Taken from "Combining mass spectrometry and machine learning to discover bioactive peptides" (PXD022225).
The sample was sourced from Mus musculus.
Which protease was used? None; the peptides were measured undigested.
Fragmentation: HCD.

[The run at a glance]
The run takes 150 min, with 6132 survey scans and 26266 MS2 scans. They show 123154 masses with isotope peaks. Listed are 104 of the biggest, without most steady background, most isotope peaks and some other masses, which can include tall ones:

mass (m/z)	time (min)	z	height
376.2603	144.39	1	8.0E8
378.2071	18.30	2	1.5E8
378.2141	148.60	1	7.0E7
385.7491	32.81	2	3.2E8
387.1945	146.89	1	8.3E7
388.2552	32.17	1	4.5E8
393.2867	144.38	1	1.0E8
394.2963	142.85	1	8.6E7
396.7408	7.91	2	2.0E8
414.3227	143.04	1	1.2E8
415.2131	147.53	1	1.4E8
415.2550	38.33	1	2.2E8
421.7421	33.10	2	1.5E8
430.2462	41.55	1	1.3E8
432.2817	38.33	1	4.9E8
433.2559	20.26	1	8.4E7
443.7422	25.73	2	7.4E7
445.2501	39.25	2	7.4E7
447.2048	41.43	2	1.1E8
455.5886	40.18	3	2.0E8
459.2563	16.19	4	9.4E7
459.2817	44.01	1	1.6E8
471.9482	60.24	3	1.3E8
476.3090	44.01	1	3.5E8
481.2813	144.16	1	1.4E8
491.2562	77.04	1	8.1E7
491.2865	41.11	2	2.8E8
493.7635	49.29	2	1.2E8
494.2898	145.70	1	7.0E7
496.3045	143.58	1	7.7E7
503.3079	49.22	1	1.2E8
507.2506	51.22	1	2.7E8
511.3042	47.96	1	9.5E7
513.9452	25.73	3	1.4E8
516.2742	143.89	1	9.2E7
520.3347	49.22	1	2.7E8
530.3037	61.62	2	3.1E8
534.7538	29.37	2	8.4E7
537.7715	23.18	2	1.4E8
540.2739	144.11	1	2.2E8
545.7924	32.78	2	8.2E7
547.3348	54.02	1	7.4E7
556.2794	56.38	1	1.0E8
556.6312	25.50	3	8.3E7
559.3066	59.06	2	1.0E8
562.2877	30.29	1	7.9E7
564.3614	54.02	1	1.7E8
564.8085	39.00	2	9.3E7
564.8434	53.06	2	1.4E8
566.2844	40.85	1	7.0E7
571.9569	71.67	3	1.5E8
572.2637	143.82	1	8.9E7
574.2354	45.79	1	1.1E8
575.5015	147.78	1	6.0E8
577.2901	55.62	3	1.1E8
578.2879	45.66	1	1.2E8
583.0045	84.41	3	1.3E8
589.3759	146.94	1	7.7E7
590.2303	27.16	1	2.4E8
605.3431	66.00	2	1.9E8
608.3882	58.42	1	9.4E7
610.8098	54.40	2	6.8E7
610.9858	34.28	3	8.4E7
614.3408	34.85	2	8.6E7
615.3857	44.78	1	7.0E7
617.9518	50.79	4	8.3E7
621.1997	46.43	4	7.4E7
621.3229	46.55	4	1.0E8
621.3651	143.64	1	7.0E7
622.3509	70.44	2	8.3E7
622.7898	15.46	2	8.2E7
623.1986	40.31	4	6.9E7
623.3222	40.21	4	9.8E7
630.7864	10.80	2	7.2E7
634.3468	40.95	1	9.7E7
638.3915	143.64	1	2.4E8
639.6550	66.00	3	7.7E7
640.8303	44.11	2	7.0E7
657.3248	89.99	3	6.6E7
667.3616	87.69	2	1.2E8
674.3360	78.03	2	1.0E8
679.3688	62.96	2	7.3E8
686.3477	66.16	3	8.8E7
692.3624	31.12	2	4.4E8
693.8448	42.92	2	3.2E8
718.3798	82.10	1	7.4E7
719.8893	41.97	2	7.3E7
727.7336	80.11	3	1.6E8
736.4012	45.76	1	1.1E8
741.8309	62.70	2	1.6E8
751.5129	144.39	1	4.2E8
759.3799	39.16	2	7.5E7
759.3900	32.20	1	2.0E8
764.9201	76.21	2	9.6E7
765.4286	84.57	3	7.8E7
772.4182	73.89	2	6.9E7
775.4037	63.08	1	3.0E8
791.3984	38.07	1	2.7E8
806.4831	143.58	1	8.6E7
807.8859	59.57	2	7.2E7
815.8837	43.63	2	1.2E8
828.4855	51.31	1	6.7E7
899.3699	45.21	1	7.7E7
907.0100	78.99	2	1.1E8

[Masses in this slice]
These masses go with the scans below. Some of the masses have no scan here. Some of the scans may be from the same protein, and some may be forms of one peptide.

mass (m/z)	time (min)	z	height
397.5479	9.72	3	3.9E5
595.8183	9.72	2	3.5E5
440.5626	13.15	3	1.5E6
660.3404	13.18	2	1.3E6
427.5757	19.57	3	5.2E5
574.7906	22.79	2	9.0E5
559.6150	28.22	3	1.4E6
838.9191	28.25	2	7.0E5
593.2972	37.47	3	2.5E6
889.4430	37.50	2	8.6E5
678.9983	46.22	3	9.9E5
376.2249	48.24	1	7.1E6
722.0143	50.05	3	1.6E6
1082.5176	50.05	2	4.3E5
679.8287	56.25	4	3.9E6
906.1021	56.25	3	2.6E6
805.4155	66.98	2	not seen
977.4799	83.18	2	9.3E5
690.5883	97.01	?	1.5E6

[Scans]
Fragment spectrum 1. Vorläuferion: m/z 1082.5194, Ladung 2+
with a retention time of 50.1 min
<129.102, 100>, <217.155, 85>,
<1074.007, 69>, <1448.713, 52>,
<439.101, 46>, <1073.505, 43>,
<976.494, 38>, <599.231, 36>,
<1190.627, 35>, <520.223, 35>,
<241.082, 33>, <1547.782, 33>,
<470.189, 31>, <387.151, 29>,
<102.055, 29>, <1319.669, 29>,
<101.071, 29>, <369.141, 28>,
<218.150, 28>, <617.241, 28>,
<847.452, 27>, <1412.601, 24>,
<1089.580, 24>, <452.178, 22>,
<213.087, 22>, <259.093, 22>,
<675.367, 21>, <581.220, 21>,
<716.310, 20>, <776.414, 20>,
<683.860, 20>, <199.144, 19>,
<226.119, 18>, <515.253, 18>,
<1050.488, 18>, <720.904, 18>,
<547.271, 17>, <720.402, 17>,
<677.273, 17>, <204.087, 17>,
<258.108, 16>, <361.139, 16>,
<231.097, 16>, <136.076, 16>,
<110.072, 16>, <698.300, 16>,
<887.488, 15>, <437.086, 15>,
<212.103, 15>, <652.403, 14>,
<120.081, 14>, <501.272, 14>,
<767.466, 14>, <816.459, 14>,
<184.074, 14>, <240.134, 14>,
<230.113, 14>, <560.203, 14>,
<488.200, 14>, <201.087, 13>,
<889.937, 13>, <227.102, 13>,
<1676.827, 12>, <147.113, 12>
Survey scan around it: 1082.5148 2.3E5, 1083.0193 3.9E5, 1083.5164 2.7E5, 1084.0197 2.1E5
Fragment matches: 101.071 [imm. Q], 102.055 [a1], 129.102 [y1-H2O], 147.113 [y1], 201.087 [int(EA)], 212.103 [int(QT-H2O)], 218.150 [y2], 230.113 [int(QT)], 231.097 [a2], 241.082 [b2-H2O], 258.108 [int(EQ)], 259.093 [b2], 369.141 [b3-H2O], 387.151 [b3], 470.189 [b4-H2O], 488.200 [b4], 547.271 [y5], 599.231 [b5-H2O], 617.241 [b5], 675.367 [y6], 698.300 [b6-H2O], 716.310 [b6], 776.414 [y7], 847.452 [y8], 976.494 [y9], 1073.505 [precursor-H2O++], 1074.007 [precursor-NH3++], 1089.580 [y10], 1190.627 [y11], 1319.669 [y12], 1448.713 [y13], 1547.782 [y14], 1676.827 [y15]
Best hit: EEQTEVEETIEATKAEEAK
Match confidence: 99%
Source protein: Neurofilament light polypeptide (Nefl, P08551)

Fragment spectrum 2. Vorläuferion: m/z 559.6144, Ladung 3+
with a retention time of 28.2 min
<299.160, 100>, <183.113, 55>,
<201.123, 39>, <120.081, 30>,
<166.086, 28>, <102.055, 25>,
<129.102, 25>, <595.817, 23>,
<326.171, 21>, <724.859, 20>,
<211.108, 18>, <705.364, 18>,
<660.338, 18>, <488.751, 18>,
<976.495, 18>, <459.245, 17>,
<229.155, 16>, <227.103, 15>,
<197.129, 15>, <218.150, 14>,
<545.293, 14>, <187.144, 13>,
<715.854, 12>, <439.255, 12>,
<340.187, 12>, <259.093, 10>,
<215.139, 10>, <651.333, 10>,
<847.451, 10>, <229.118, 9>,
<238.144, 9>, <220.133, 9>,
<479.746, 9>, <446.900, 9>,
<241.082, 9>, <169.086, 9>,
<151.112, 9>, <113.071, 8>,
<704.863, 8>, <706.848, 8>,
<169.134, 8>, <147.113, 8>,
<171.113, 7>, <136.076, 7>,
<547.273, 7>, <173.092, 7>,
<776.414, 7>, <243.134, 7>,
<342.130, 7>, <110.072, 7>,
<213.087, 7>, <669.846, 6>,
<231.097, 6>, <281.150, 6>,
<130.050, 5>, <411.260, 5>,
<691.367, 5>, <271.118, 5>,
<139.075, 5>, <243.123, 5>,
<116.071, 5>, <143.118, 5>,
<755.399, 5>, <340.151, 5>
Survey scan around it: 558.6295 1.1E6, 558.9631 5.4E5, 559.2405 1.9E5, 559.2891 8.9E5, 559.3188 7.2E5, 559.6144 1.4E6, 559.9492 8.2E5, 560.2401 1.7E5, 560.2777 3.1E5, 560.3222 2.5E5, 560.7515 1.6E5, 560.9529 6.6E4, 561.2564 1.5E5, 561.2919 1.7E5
Against scan 1, this peptide measures about 487.20 Da lighter. Shared peaks include scan 1's y1, y2, y5, y7, y8 and y9.
Fragment matches: 102.055 [a1], 129.102 [y1-H2O], 147.113 [y1], 201.123 [a2], 211.108 [b2-H2O], 218.150 [y2], 229.118 [b2], 340.151 [b3-H2O], 479.746 [y9-H2O++], 488.751 [y9++], 545.293 [y10++], 547.273 [y5], 595.817 [y11++], 651.333 [y12-H2O++], 660.338 [y12++], 715.854 [y13-H2O++], 724.859 [y13++], 776.414 [y7], 847.451 [y8], 976.495 [y9]
Best hit: EVEETIEATKAEEAK
Match confidence: 99%
Source protein: Neurofilament light polypeptide (Nefl, P08551)

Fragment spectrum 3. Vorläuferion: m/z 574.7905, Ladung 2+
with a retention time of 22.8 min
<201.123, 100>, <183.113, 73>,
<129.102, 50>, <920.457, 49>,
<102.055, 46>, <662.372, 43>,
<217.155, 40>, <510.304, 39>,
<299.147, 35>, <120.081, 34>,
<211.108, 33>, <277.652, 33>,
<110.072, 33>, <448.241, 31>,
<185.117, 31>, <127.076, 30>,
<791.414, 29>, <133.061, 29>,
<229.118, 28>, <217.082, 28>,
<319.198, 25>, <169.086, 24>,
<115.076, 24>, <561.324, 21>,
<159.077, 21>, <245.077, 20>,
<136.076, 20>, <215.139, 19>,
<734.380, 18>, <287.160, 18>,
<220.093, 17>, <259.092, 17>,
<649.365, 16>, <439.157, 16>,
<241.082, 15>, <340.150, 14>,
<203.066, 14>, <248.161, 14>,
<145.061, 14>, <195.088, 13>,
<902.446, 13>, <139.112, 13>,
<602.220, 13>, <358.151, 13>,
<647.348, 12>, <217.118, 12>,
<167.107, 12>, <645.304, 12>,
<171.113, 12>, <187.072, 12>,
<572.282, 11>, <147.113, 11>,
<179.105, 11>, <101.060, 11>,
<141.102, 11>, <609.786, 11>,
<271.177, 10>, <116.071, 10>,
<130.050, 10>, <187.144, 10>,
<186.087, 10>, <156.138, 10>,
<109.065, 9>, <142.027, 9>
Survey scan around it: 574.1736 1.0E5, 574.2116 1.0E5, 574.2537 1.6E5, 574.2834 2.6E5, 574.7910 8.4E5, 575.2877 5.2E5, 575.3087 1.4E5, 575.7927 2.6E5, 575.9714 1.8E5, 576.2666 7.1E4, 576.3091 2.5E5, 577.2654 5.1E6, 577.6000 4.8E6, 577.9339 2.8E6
Compared with scan 2, the neutral mass is about 528.25 Da lighter. Recurring here: that scan's b2 and y1. Moved by the same mass: that scan's y7 to 248.161 (y2 here), y8 to 319.198 (y3 here), y9 to 448.241 (y4 here).
Fragment matches: 102.055 [a1], 129.102 [y1-H2O], 147.113 [y1], 201.123 [a2], 211.108 [b2-H2O], 229.118 [b2], 248.161 [y2], 319.198 [y3], 340.150 [b3-H2O], 448.241 [y4], 561.324 [y5], 662.372 [y6], 791.414 [y7], 902.446 [y8-H2O], 920.457 [y8]
Best hit: EVEETIEATK
Match confidence: 99%
Source protein: Neurofilament light polypeptide (Nefl, P08551)

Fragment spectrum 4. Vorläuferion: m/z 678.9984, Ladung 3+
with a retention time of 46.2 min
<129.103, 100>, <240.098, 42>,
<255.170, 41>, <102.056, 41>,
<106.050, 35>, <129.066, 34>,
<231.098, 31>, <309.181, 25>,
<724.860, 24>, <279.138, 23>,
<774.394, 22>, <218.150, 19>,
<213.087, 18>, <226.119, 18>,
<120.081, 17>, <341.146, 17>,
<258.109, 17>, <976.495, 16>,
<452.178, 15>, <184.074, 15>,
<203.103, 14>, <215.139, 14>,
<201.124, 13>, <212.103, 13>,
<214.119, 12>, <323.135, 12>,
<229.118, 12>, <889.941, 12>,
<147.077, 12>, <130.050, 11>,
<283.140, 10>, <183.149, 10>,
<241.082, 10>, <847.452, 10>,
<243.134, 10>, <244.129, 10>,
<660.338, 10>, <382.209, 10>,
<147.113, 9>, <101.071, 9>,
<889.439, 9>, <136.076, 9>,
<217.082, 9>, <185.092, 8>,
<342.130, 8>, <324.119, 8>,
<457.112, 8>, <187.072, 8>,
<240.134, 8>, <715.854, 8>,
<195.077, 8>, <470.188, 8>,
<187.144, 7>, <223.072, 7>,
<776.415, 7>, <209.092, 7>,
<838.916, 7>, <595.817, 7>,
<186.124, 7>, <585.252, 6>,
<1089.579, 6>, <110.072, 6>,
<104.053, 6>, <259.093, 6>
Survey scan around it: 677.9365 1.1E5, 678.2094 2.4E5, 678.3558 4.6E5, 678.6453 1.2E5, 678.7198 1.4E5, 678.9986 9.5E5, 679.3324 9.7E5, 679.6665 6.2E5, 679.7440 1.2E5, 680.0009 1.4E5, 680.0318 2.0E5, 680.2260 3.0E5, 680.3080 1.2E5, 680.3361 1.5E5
Relative to scan 1, this peptide measures about 129.05 Da lighter. Shared peaks include scan 1's y1, y2, y7, y8, y9 and y10.
Fragment matches: 101.071 [imm. Q], 102.056 [a1], 129.103 [y1-H2O], 147.113 [y1], 201.124 [y2-NH3], 218.150 [y2], 240.098 [b2-H2O], 241.082 [b2-NH3], 258.109 [b2], 341.146 [b3-H2O], 342.130 [b3-NH3], 470.188 [b4-H2O], 595.817 [y11++], 660.338 [y12++], 715.854 [y13-H2O++], 724.860 [y13++], 774.394 [y14++], 776.415 [y7], 838.916 [y15++], 847.452 [y8], 889.439 [y16++], 889.941 [y16++ isotope], 976.495 [y9], 1089.579 [y10]
Best hit: EQTEVEETIEATKAEEAK
Match confidence: 99%
Source protein: Neurofilament light polypeptide (Nefl, P08551)

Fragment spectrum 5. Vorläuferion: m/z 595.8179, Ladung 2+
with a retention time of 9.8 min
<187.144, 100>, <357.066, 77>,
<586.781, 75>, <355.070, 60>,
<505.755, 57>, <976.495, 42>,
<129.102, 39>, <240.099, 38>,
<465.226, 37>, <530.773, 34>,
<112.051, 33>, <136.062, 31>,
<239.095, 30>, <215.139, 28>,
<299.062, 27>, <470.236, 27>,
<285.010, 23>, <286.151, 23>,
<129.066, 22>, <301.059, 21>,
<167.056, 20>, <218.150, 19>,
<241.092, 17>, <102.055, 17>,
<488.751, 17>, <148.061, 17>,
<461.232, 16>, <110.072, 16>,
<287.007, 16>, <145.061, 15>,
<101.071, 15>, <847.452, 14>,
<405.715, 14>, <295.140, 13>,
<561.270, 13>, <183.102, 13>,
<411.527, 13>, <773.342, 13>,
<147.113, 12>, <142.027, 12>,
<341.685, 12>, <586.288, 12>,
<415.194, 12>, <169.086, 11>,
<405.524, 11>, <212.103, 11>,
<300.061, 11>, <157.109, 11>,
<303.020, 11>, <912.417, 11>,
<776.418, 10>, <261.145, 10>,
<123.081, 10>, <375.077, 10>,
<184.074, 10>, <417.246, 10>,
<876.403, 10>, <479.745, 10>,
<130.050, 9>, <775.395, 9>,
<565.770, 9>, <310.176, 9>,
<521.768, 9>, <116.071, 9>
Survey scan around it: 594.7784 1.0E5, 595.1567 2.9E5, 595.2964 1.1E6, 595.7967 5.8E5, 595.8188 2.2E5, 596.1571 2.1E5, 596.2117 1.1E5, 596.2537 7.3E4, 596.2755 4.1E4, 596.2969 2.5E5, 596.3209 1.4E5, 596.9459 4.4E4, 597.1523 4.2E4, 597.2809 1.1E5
Compared with scan 2, this peptide measures about 486.20 Da lighter. The peaks in common include that scan's y1, y2, y7, y8, y9 and y9++.
Fragment matches: 102.055 [imm. E], 129.102 [y1-H2O], 147.113 [y1], 187.144 [a2], 215.139 [b2], 218.150 [y2], 479.745 [y9-H2O++], 488.751 [y9++], 776.418 [y7], 847.452 [y8], 976.495 [y9]
Best hit: TIEATKAEEAK
Match confidence: 99%
Source protein: Neurofilament light polypeptide (Nefl, P08551)

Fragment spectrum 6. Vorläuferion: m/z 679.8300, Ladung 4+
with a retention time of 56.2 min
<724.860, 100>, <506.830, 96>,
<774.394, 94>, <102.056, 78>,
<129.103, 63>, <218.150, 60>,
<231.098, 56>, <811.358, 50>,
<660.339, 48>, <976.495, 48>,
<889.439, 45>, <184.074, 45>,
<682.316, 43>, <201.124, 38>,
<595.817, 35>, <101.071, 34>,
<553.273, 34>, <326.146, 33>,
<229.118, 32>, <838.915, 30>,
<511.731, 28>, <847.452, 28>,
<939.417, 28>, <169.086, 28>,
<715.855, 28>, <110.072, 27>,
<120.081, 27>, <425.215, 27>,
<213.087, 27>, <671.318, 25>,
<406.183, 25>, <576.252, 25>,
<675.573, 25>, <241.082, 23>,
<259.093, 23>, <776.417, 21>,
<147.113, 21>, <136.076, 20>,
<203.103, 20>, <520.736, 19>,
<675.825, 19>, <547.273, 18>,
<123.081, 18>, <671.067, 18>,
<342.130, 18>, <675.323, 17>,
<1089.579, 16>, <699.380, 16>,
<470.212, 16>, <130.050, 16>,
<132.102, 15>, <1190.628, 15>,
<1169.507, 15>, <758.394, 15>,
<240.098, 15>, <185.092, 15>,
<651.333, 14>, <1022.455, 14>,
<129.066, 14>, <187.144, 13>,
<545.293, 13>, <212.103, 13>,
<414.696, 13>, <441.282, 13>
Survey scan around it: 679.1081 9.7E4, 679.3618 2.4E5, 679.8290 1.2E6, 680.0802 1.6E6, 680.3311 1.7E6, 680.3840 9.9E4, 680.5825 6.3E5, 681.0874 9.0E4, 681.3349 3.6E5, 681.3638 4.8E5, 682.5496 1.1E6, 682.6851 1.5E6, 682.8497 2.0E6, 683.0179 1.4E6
Against scan 1, this peptide measures about 552.27 Da heavier. Recurring here: scan 1's y1, y2, y5, y7, y8, y9, y10 and y11. Moved by the same mass: that scan's b2 to 811.358 (b7 here), b3 to 939.417 (b8 here), b5 to 1169.507 (b10 here).
Fragment matches: 101.071 [imm. Q], 102.056 [imm. E], 110.072 [imm. H], 129.103 [y1-H2O], 147.113 [y1], 201.124 [y2-NH3], 203.103 [int(TE-CO)], 213.087 [int(TE-H2O)], 218.150 [y2], 229.118 [int(EV)], 231.098 [int(TE)], 241.082 [int(EE-H2O)], 259.093 [int(EE)], 326.146 [b3], 406.183 [b7++], 425.215 [b4], 470.212 [b8++], 511.731 [b9-H2O++], 520.736 [b9++], 545.293 [y10++], 547.273 [y5], 553.273 [b5], 576.252 [b10-H2O++], 595.817 [y11++], 651.333 [y12-H2O++], 660.339 [y12++], 675.323 [precursor-H2O++++], 675.573 [precursor-NH3++++], 675.825 [precursor-NH3++++ isotope], 682.316 [b6], 715.855 [y13-H2O++], 724.860 [y13++], 774.394 [y14++], 776.417 [y7], 811.358 [b7], 838.915 [y15++], 847.452 [y8], 889.439 [y16++], 939.417 [b8], 976.495 [y9], 1022.455 [b9-H2O], 1089.579 [y10], 1169.507 [b10], 1190.628 [y11]
Best hit: TSHVQEEQTEVEETIEATKAEEAK
Match confidence: 99%
Source protein: Neurofilament light polypeptide (Nefl, P08551)

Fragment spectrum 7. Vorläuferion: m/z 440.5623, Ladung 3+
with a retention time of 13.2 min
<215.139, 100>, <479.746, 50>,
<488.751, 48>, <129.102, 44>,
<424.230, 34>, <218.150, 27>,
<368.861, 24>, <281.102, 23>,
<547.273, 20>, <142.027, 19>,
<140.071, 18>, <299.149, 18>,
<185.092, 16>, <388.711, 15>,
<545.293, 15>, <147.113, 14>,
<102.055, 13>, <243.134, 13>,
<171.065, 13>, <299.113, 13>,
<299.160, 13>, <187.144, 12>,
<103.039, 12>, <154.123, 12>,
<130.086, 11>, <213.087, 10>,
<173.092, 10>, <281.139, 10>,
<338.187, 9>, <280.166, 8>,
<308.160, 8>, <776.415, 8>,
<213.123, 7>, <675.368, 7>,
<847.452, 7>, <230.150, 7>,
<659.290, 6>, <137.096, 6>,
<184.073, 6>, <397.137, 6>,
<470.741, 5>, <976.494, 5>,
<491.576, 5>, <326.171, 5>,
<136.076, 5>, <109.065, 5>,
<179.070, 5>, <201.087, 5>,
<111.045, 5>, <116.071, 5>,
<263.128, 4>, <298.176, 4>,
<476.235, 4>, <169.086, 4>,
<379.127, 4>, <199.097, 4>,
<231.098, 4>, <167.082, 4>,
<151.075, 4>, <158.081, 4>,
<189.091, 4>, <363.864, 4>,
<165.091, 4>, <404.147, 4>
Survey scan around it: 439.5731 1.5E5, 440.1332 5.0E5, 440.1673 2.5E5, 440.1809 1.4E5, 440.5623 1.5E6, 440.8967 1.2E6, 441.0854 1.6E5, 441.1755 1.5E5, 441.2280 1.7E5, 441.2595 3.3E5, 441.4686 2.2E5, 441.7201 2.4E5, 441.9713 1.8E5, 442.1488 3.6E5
Compared with scan 5, this peptide measures about 129.04 Da heavier. Recurring here: scan 5's y1, y2, y7, y8, y9 and y9++.
Fragment matches: 102.055 [a1], 129.102 [y1-H2O], 130.086 [y1-NH3], 147.113 [y1], 213.087 [b2-H2O], 218.150 [y2], 231.098 [b2], 326.171 [b3-H2O], 338.187 [y6++], 363.864 [y10+++], 388.711 [y7++], 424.230 [y8++], 476.235 [y4], 479.746 [y9-H2O++], 488.751 [y9++], 545.293 [y10++], 547.273 [y5], 675.368 [y6], 776.415 [y7], 847.452 [y8], 976.494 [y9]
Best hit: ETIEATKAEEAK
Match confidence: 99%
Source protein: Neurofilament light polypeptide (Nefl, P08551)

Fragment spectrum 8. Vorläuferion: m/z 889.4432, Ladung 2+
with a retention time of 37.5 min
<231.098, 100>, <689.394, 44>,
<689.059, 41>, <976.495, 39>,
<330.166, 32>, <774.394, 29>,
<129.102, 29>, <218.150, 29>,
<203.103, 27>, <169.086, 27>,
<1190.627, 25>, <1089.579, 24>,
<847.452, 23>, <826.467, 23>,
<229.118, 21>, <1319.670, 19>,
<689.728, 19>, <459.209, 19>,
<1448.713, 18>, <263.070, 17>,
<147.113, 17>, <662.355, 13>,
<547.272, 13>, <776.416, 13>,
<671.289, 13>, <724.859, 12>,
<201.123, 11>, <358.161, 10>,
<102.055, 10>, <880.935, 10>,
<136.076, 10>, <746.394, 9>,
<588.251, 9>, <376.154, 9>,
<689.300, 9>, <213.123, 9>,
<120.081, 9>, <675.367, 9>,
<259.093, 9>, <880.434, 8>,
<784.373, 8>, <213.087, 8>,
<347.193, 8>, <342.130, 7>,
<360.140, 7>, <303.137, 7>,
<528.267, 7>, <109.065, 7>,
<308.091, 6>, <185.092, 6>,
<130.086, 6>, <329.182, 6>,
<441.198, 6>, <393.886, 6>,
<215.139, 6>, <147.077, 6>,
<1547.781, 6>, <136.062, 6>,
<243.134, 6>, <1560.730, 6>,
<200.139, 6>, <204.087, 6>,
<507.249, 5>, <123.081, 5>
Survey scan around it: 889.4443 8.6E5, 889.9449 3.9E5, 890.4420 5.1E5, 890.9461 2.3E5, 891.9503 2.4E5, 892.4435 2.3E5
Relative to scan 2, this peptide measures about 101.05 Da heavier. Recurring here: that scan's y1, y2, y5, y7, y8, y9 and y13++. Shifted by that mass: that scan's b2 to 330.166 (b3 here).
Fragment matches: 102.055 [imm. E], 129.102 [y1-H2O], 130.086 [y1-NH3], 147.113 [y1], 200.139 [y2-H2O], 201.123 [y2-NH3], 203.103 [a2], 213.087 [b2-H2O], 215.139 [int(TI)], 218.150 [y2], 229.118 [int(EV)], 231.098 [b2], 243.134 [int(IE)], 259.093 [int(EE)], 329.182 [y3-H2O], 330.166 [b3], 342.130 [int(EET-H2O)], 347.193 [y3], 358.161 [int(EVE)], 360.140 [int(EET)], 441.198 [b4-H2O], 459.209 [b4], 547.272 [y5], 588.251 [b5], 671.289 [b6-H2O], 675.367 [y6], 689.300 [b6], 724.859 [y13++], 774.394 [y14++], 776.416 [y7], 784.373 [b7-H2O], 847.452 [y8], 880.434 [precursor-H2O++], 880.935 [precursor-H2O++ isotope], 976.495 [y9], 1089.579 [y10], 1190.627 [y11], 1319.670 [y12], 1448.713 [y13], 1547.781 [y14], 1560.730 [b14]
Best hit: TEVEETIEATKAEEAK
Match confidence: 99%
Source protein: Neurofilament light polypeptide (Nefl, P08551)

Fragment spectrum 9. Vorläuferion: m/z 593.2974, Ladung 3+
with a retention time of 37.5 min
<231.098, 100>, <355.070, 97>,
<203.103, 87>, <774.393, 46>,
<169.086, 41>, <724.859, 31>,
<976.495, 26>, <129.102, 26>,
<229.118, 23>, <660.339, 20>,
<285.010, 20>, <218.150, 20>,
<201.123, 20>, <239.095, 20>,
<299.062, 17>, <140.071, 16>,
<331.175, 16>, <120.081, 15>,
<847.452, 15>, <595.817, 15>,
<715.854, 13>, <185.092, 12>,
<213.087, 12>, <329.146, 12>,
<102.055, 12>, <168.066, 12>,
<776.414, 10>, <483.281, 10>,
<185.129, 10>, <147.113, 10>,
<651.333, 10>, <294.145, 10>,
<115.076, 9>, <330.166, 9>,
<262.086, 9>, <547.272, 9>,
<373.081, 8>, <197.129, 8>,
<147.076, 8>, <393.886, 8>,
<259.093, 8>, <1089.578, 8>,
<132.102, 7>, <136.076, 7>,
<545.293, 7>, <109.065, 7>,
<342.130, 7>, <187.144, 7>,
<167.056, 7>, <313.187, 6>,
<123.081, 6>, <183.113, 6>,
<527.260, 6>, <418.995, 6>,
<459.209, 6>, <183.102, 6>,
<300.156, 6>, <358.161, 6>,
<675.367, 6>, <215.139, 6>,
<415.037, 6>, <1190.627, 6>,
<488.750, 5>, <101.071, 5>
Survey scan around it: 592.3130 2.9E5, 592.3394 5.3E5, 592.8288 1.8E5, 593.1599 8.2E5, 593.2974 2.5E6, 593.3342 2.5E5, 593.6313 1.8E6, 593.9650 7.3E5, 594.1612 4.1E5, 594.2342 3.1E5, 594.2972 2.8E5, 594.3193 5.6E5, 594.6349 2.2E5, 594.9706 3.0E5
Same neutral mass as scan 8, in a different charge state and at about the same time. Shared peaks include scan 8's y6, y7, y8, y9, y10, y11, y13++ and y14++.
Fragment matches: 102.055 [imm. E], 129.102 [y1-H2O], 147.113 [y1], 187.144 [int(TI-CO)], 197.129 [int(TI-H2O)], 201.123 [y2-NH3], 203.103 [a2], 213.087 [b2-H2O], 215.139 [int(TI)], 218.150 [y2], 229.118 [int(EV)], 231.098 [b2], 259.093 [int(EE)], 330.166 [b3], 358.161 [int(EVE)], 459.209 [b4], 488.750 [y9++], 545.293 [y10++], 547.272 [y5], 595.817 [y11++], 651.333 [y12-H2O++], 660.339 [y12++], 675.367 [y6], 715.854 [y13-H2O++], 724.859 [y13++], 774.393 [y14++], 776.414 [y7], 847.452 [y8], 976.495 [y9], 1089.578 [y10], 1190.627 [y11]
Best hit: TEVEETIEATKAEEAK
Match confidence: 99%
Source protein: Neurofilament light polypeptide (Nefl, P08551)

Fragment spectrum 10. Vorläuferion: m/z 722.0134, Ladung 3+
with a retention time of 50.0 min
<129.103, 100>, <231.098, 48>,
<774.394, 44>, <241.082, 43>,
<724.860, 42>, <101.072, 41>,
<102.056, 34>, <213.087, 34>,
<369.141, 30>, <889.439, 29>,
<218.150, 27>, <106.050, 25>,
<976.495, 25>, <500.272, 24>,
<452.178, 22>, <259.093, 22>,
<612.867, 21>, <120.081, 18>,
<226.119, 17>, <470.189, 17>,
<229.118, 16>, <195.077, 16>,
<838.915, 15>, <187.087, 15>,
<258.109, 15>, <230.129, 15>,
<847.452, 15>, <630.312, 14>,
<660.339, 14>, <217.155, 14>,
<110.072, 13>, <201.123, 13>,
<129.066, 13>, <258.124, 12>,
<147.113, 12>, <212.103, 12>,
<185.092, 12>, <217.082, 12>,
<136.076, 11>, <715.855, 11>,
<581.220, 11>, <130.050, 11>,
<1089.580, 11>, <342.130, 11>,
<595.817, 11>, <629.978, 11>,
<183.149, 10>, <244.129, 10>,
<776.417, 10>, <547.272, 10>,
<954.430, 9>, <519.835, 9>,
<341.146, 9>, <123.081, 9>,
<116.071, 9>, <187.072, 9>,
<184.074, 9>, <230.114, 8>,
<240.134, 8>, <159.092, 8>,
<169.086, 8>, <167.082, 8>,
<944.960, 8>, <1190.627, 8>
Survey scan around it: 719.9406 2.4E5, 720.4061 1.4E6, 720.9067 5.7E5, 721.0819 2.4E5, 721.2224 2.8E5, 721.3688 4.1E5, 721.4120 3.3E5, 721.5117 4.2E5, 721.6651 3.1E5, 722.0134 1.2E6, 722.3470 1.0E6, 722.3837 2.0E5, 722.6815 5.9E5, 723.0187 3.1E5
Same neutral mass as scan 1, in a different charge state and at about the same time. Shared peaks include scan 1's y1, y2, y5, y7, y8, y9, y10 and y11.
Fragment matches: 101.072 [imm. Q], 102.056 [a1], 129.103 [y1-H2O], 147.113 [y1], 201.123 [y2-NH3], 212.103 [int(QT-H2O)], 218.150 [y2], 229.118 [int(EV)], 230.114 [int(QT)], 231.098 [a2], 241.082 [b2-H2O], 258.109 [int(EQ)], 259.093 [b2], 369.141 [b3-H2O], 470.189 [b4-H2O], 547.272 [y5], 595.817 [y11++], 660.339 [y12++], 715.855 [y13-H2O++], 724.860 [y13++], 774.394 [y14++], 776.417 [y7], 838.915 [y15++], 847.452 [y8], 889.439 [y16++], 944.960 [y17-NH3++], 976.495 [y9], 1089.580 [y10], 1190.627 [y11]
Best hit: EEQTEVEETIEATKAEEAK
Match confidence: 99%
Source protein: Neurofilament light polypeptide (Nefl, P08551)

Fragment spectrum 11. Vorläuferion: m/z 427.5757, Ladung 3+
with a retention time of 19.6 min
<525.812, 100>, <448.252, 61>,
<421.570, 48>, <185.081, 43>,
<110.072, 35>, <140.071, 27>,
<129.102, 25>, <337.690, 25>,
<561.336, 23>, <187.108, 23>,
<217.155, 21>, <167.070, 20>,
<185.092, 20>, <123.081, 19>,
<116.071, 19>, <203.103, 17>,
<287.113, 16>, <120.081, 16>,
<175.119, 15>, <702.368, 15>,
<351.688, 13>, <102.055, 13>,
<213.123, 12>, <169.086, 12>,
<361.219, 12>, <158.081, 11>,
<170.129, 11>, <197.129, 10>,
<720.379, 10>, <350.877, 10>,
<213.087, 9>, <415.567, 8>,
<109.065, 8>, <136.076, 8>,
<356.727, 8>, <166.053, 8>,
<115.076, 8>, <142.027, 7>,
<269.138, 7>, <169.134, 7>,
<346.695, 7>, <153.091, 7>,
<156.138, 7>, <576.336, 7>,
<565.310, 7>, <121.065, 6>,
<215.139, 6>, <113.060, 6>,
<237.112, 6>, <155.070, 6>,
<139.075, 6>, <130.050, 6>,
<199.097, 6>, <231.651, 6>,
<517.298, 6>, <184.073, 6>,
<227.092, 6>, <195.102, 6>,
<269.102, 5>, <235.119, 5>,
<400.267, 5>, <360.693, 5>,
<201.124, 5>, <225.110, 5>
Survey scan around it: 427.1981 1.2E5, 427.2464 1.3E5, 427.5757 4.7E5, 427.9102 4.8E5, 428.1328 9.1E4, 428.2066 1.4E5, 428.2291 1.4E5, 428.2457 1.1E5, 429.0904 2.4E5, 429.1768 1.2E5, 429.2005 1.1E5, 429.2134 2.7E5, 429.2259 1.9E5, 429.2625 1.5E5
Fragment matches: 102.055 [a1], 110.072 [imm. H], 175.119 [y1], 187.108 [int(SV)], 201.124 [int(IS)], 203.103 [a2], 213.087 [b2-H2O], 350.877 [y9+++], 351.688 [b6-H2O++], 360.693 [b6++], 361.219 [y3], 421.570 [precursor-H2O+++], 448.252 [y4], 517.298 [y9-NH3++], 525.812 [y9++], 561.336 [y5], 565.310 [b5-H2O], 576.336 [y10++], 702.368 [b6-H2O], 720.379 [b6]
Best hit: ETPRVHISSVR
Match confidence: 99%
Source protein: Neurofilament light polypeptide (Nefl, P08551)

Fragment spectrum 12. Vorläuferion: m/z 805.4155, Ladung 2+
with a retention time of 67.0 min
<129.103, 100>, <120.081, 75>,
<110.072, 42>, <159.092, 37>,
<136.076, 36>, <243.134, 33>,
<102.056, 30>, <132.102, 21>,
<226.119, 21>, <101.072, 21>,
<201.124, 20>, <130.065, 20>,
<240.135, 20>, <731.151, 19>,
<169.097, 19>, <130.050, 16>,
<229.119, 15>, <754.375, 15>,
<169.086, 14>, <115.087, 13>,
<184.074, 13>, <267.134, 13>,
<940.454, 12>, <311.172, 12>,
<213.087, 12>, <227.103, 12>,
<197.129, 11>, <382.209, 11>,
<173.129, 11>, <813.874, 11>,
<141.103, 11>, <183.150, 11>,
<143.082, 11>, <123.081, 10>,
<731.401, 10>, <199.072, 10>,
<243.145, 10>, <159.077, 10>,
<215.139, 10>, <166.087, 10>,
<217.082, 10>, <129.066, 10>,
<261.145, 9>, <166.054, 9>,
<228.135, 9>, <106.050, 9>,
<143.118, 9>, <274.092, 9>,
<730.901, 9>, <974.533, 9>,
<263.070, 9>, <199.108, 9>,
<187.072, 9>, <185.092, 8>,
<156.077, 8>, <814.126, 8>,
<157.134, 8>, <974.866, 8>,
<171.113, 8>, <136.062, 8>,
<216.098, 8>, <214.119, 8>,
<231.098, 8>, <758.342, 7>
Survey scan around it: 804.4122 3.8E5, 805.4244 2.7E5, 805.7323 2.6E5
Fragment matches: -
Best hit: none found

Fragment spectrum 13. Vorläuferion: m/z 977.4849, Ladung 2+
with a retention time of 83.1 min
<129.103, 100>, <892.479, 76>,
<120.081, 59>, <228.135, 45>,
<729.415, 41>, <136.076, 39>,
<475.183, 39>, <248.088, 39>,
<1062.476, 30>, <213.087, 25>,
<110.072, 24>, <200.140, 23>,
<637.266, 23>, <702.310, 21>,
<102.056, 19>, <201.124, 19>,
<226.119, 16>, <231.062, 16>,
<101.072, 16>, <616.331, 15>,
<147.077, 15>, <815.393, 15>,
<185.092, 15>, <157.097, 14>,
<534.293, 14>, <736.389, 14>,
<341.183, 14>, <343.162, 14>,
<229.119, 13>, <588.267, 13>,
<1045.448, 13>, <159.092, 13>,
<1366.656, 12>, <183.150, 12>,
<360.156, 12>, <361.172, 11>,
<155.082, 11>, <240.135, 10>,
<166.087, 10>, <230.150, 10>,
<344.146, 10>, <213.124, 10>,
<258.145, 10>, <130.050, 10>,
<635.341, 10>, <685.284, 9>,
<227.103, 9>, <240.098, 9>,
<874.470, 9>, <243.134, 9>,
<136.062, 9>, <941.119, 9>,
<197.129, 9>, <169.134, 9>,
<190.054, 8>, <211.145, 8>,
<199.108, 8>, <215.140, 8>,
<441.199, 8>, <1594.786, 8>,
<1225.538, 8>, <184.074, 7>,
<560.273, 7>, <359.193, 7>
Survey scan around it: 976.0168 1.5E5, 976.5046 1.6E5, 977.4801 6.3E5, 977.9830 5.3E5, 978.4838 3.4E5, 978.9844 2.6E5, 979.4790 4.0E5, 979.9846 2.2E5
Fragment matches: 102.056 [imm. E], 120.081 [imm. F], 129.103 [a2], 136.076 [imm. Y], 157.097 [b2], 185.092 [int(PD-CO)], 200.140 [int(LN-CO)], 201.124 [int(VT)], 213.087 [int(PD)], 215.140 [int(EL-CO)], 228.135 [int(LN)], 229.119 [int(DL)], 230.150 [a3], 231.062 [y2-NH3], 240.135 [b3-H2O], 243.134 [int(EL)], 248.088 [y2], 258.145 [b3], 341.183 [b4-H2O], 343.162 [y3-H2O], 344.146 [y3-NH3], 359.193 [b4], 360.156 [int(PDF)], 361.172 [y3], 475.183 [int(PDFD)], 534.293 [int(KELY)], 588.267 [int(PDFDL)], 616.331 [b6], 702.310 [int(PDFDLN)], 729.415 [b7], 874.470 [b8-H2O], 892.479 [b8], 1045.448 [y9-NH3], 1062.476 [y9], 1225.538 [y10], 1366.656 [b12]
Best hit: GVTTKELYPDFDLNLND
Match confidence: 99%
Source protein: DNA repair protein SWI5 homolog (Swi5, Q8K3D3)

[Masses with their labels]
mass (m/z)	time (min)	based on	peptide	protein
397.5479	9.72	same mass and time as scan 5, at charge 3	TIEATKAEEAK	Nefl
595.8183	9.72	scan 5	TIEATKAEEAK	Nefl
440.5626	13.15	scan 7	ETIEATKAEEAK	Nefl
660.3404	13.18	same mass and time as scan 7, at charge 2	ETIEATKAEEAK	Nefl
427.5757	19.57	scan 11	ETPRVHISSVR	Nefl
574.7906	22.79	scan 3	EVEETIEATK	Nefl
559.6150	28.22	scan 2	EVEETIEATKAEEAK	Nefl
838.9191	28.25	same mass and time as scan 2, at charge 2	EVEETIEATKAEEAK	Nefl
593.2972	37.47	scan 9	TEVEETIEATKAEEAK	Nefl
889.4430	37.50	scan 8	TEVEETIEATKAEEAK	Nefl
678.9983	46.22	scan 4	EQTEVEETIEATKAEEAK	Nefl
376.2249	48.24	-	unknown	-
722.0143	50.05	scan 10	EEQTEVEETIEATKAEEAK	Nefl
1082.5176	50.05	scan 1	EEQTEVEETIEATKAEEAK	Nefl
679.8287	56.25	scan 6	TSHVQEEQTEVEETIEATKAEEAK	Nefl
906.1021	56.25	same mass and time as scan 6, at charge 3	TSHVQEEQTEVEETIEATKAEEAK	Nefl
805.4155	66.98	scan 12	unknown	-
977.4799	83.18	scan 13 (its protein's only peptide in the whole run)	GVTTKELYPDFDLNLND	Swi5 (rests on one peptide)
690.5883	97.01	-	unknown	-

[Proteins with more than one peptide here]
- Scans 1, 2, 3, 4, 5, 6, 7, 8, 9, 10 and 11: 9 peptides of Neurofilament light polypeptide (Nefl, P08551). These scans cover residues 20-30 and 445-468 of its 543 residues.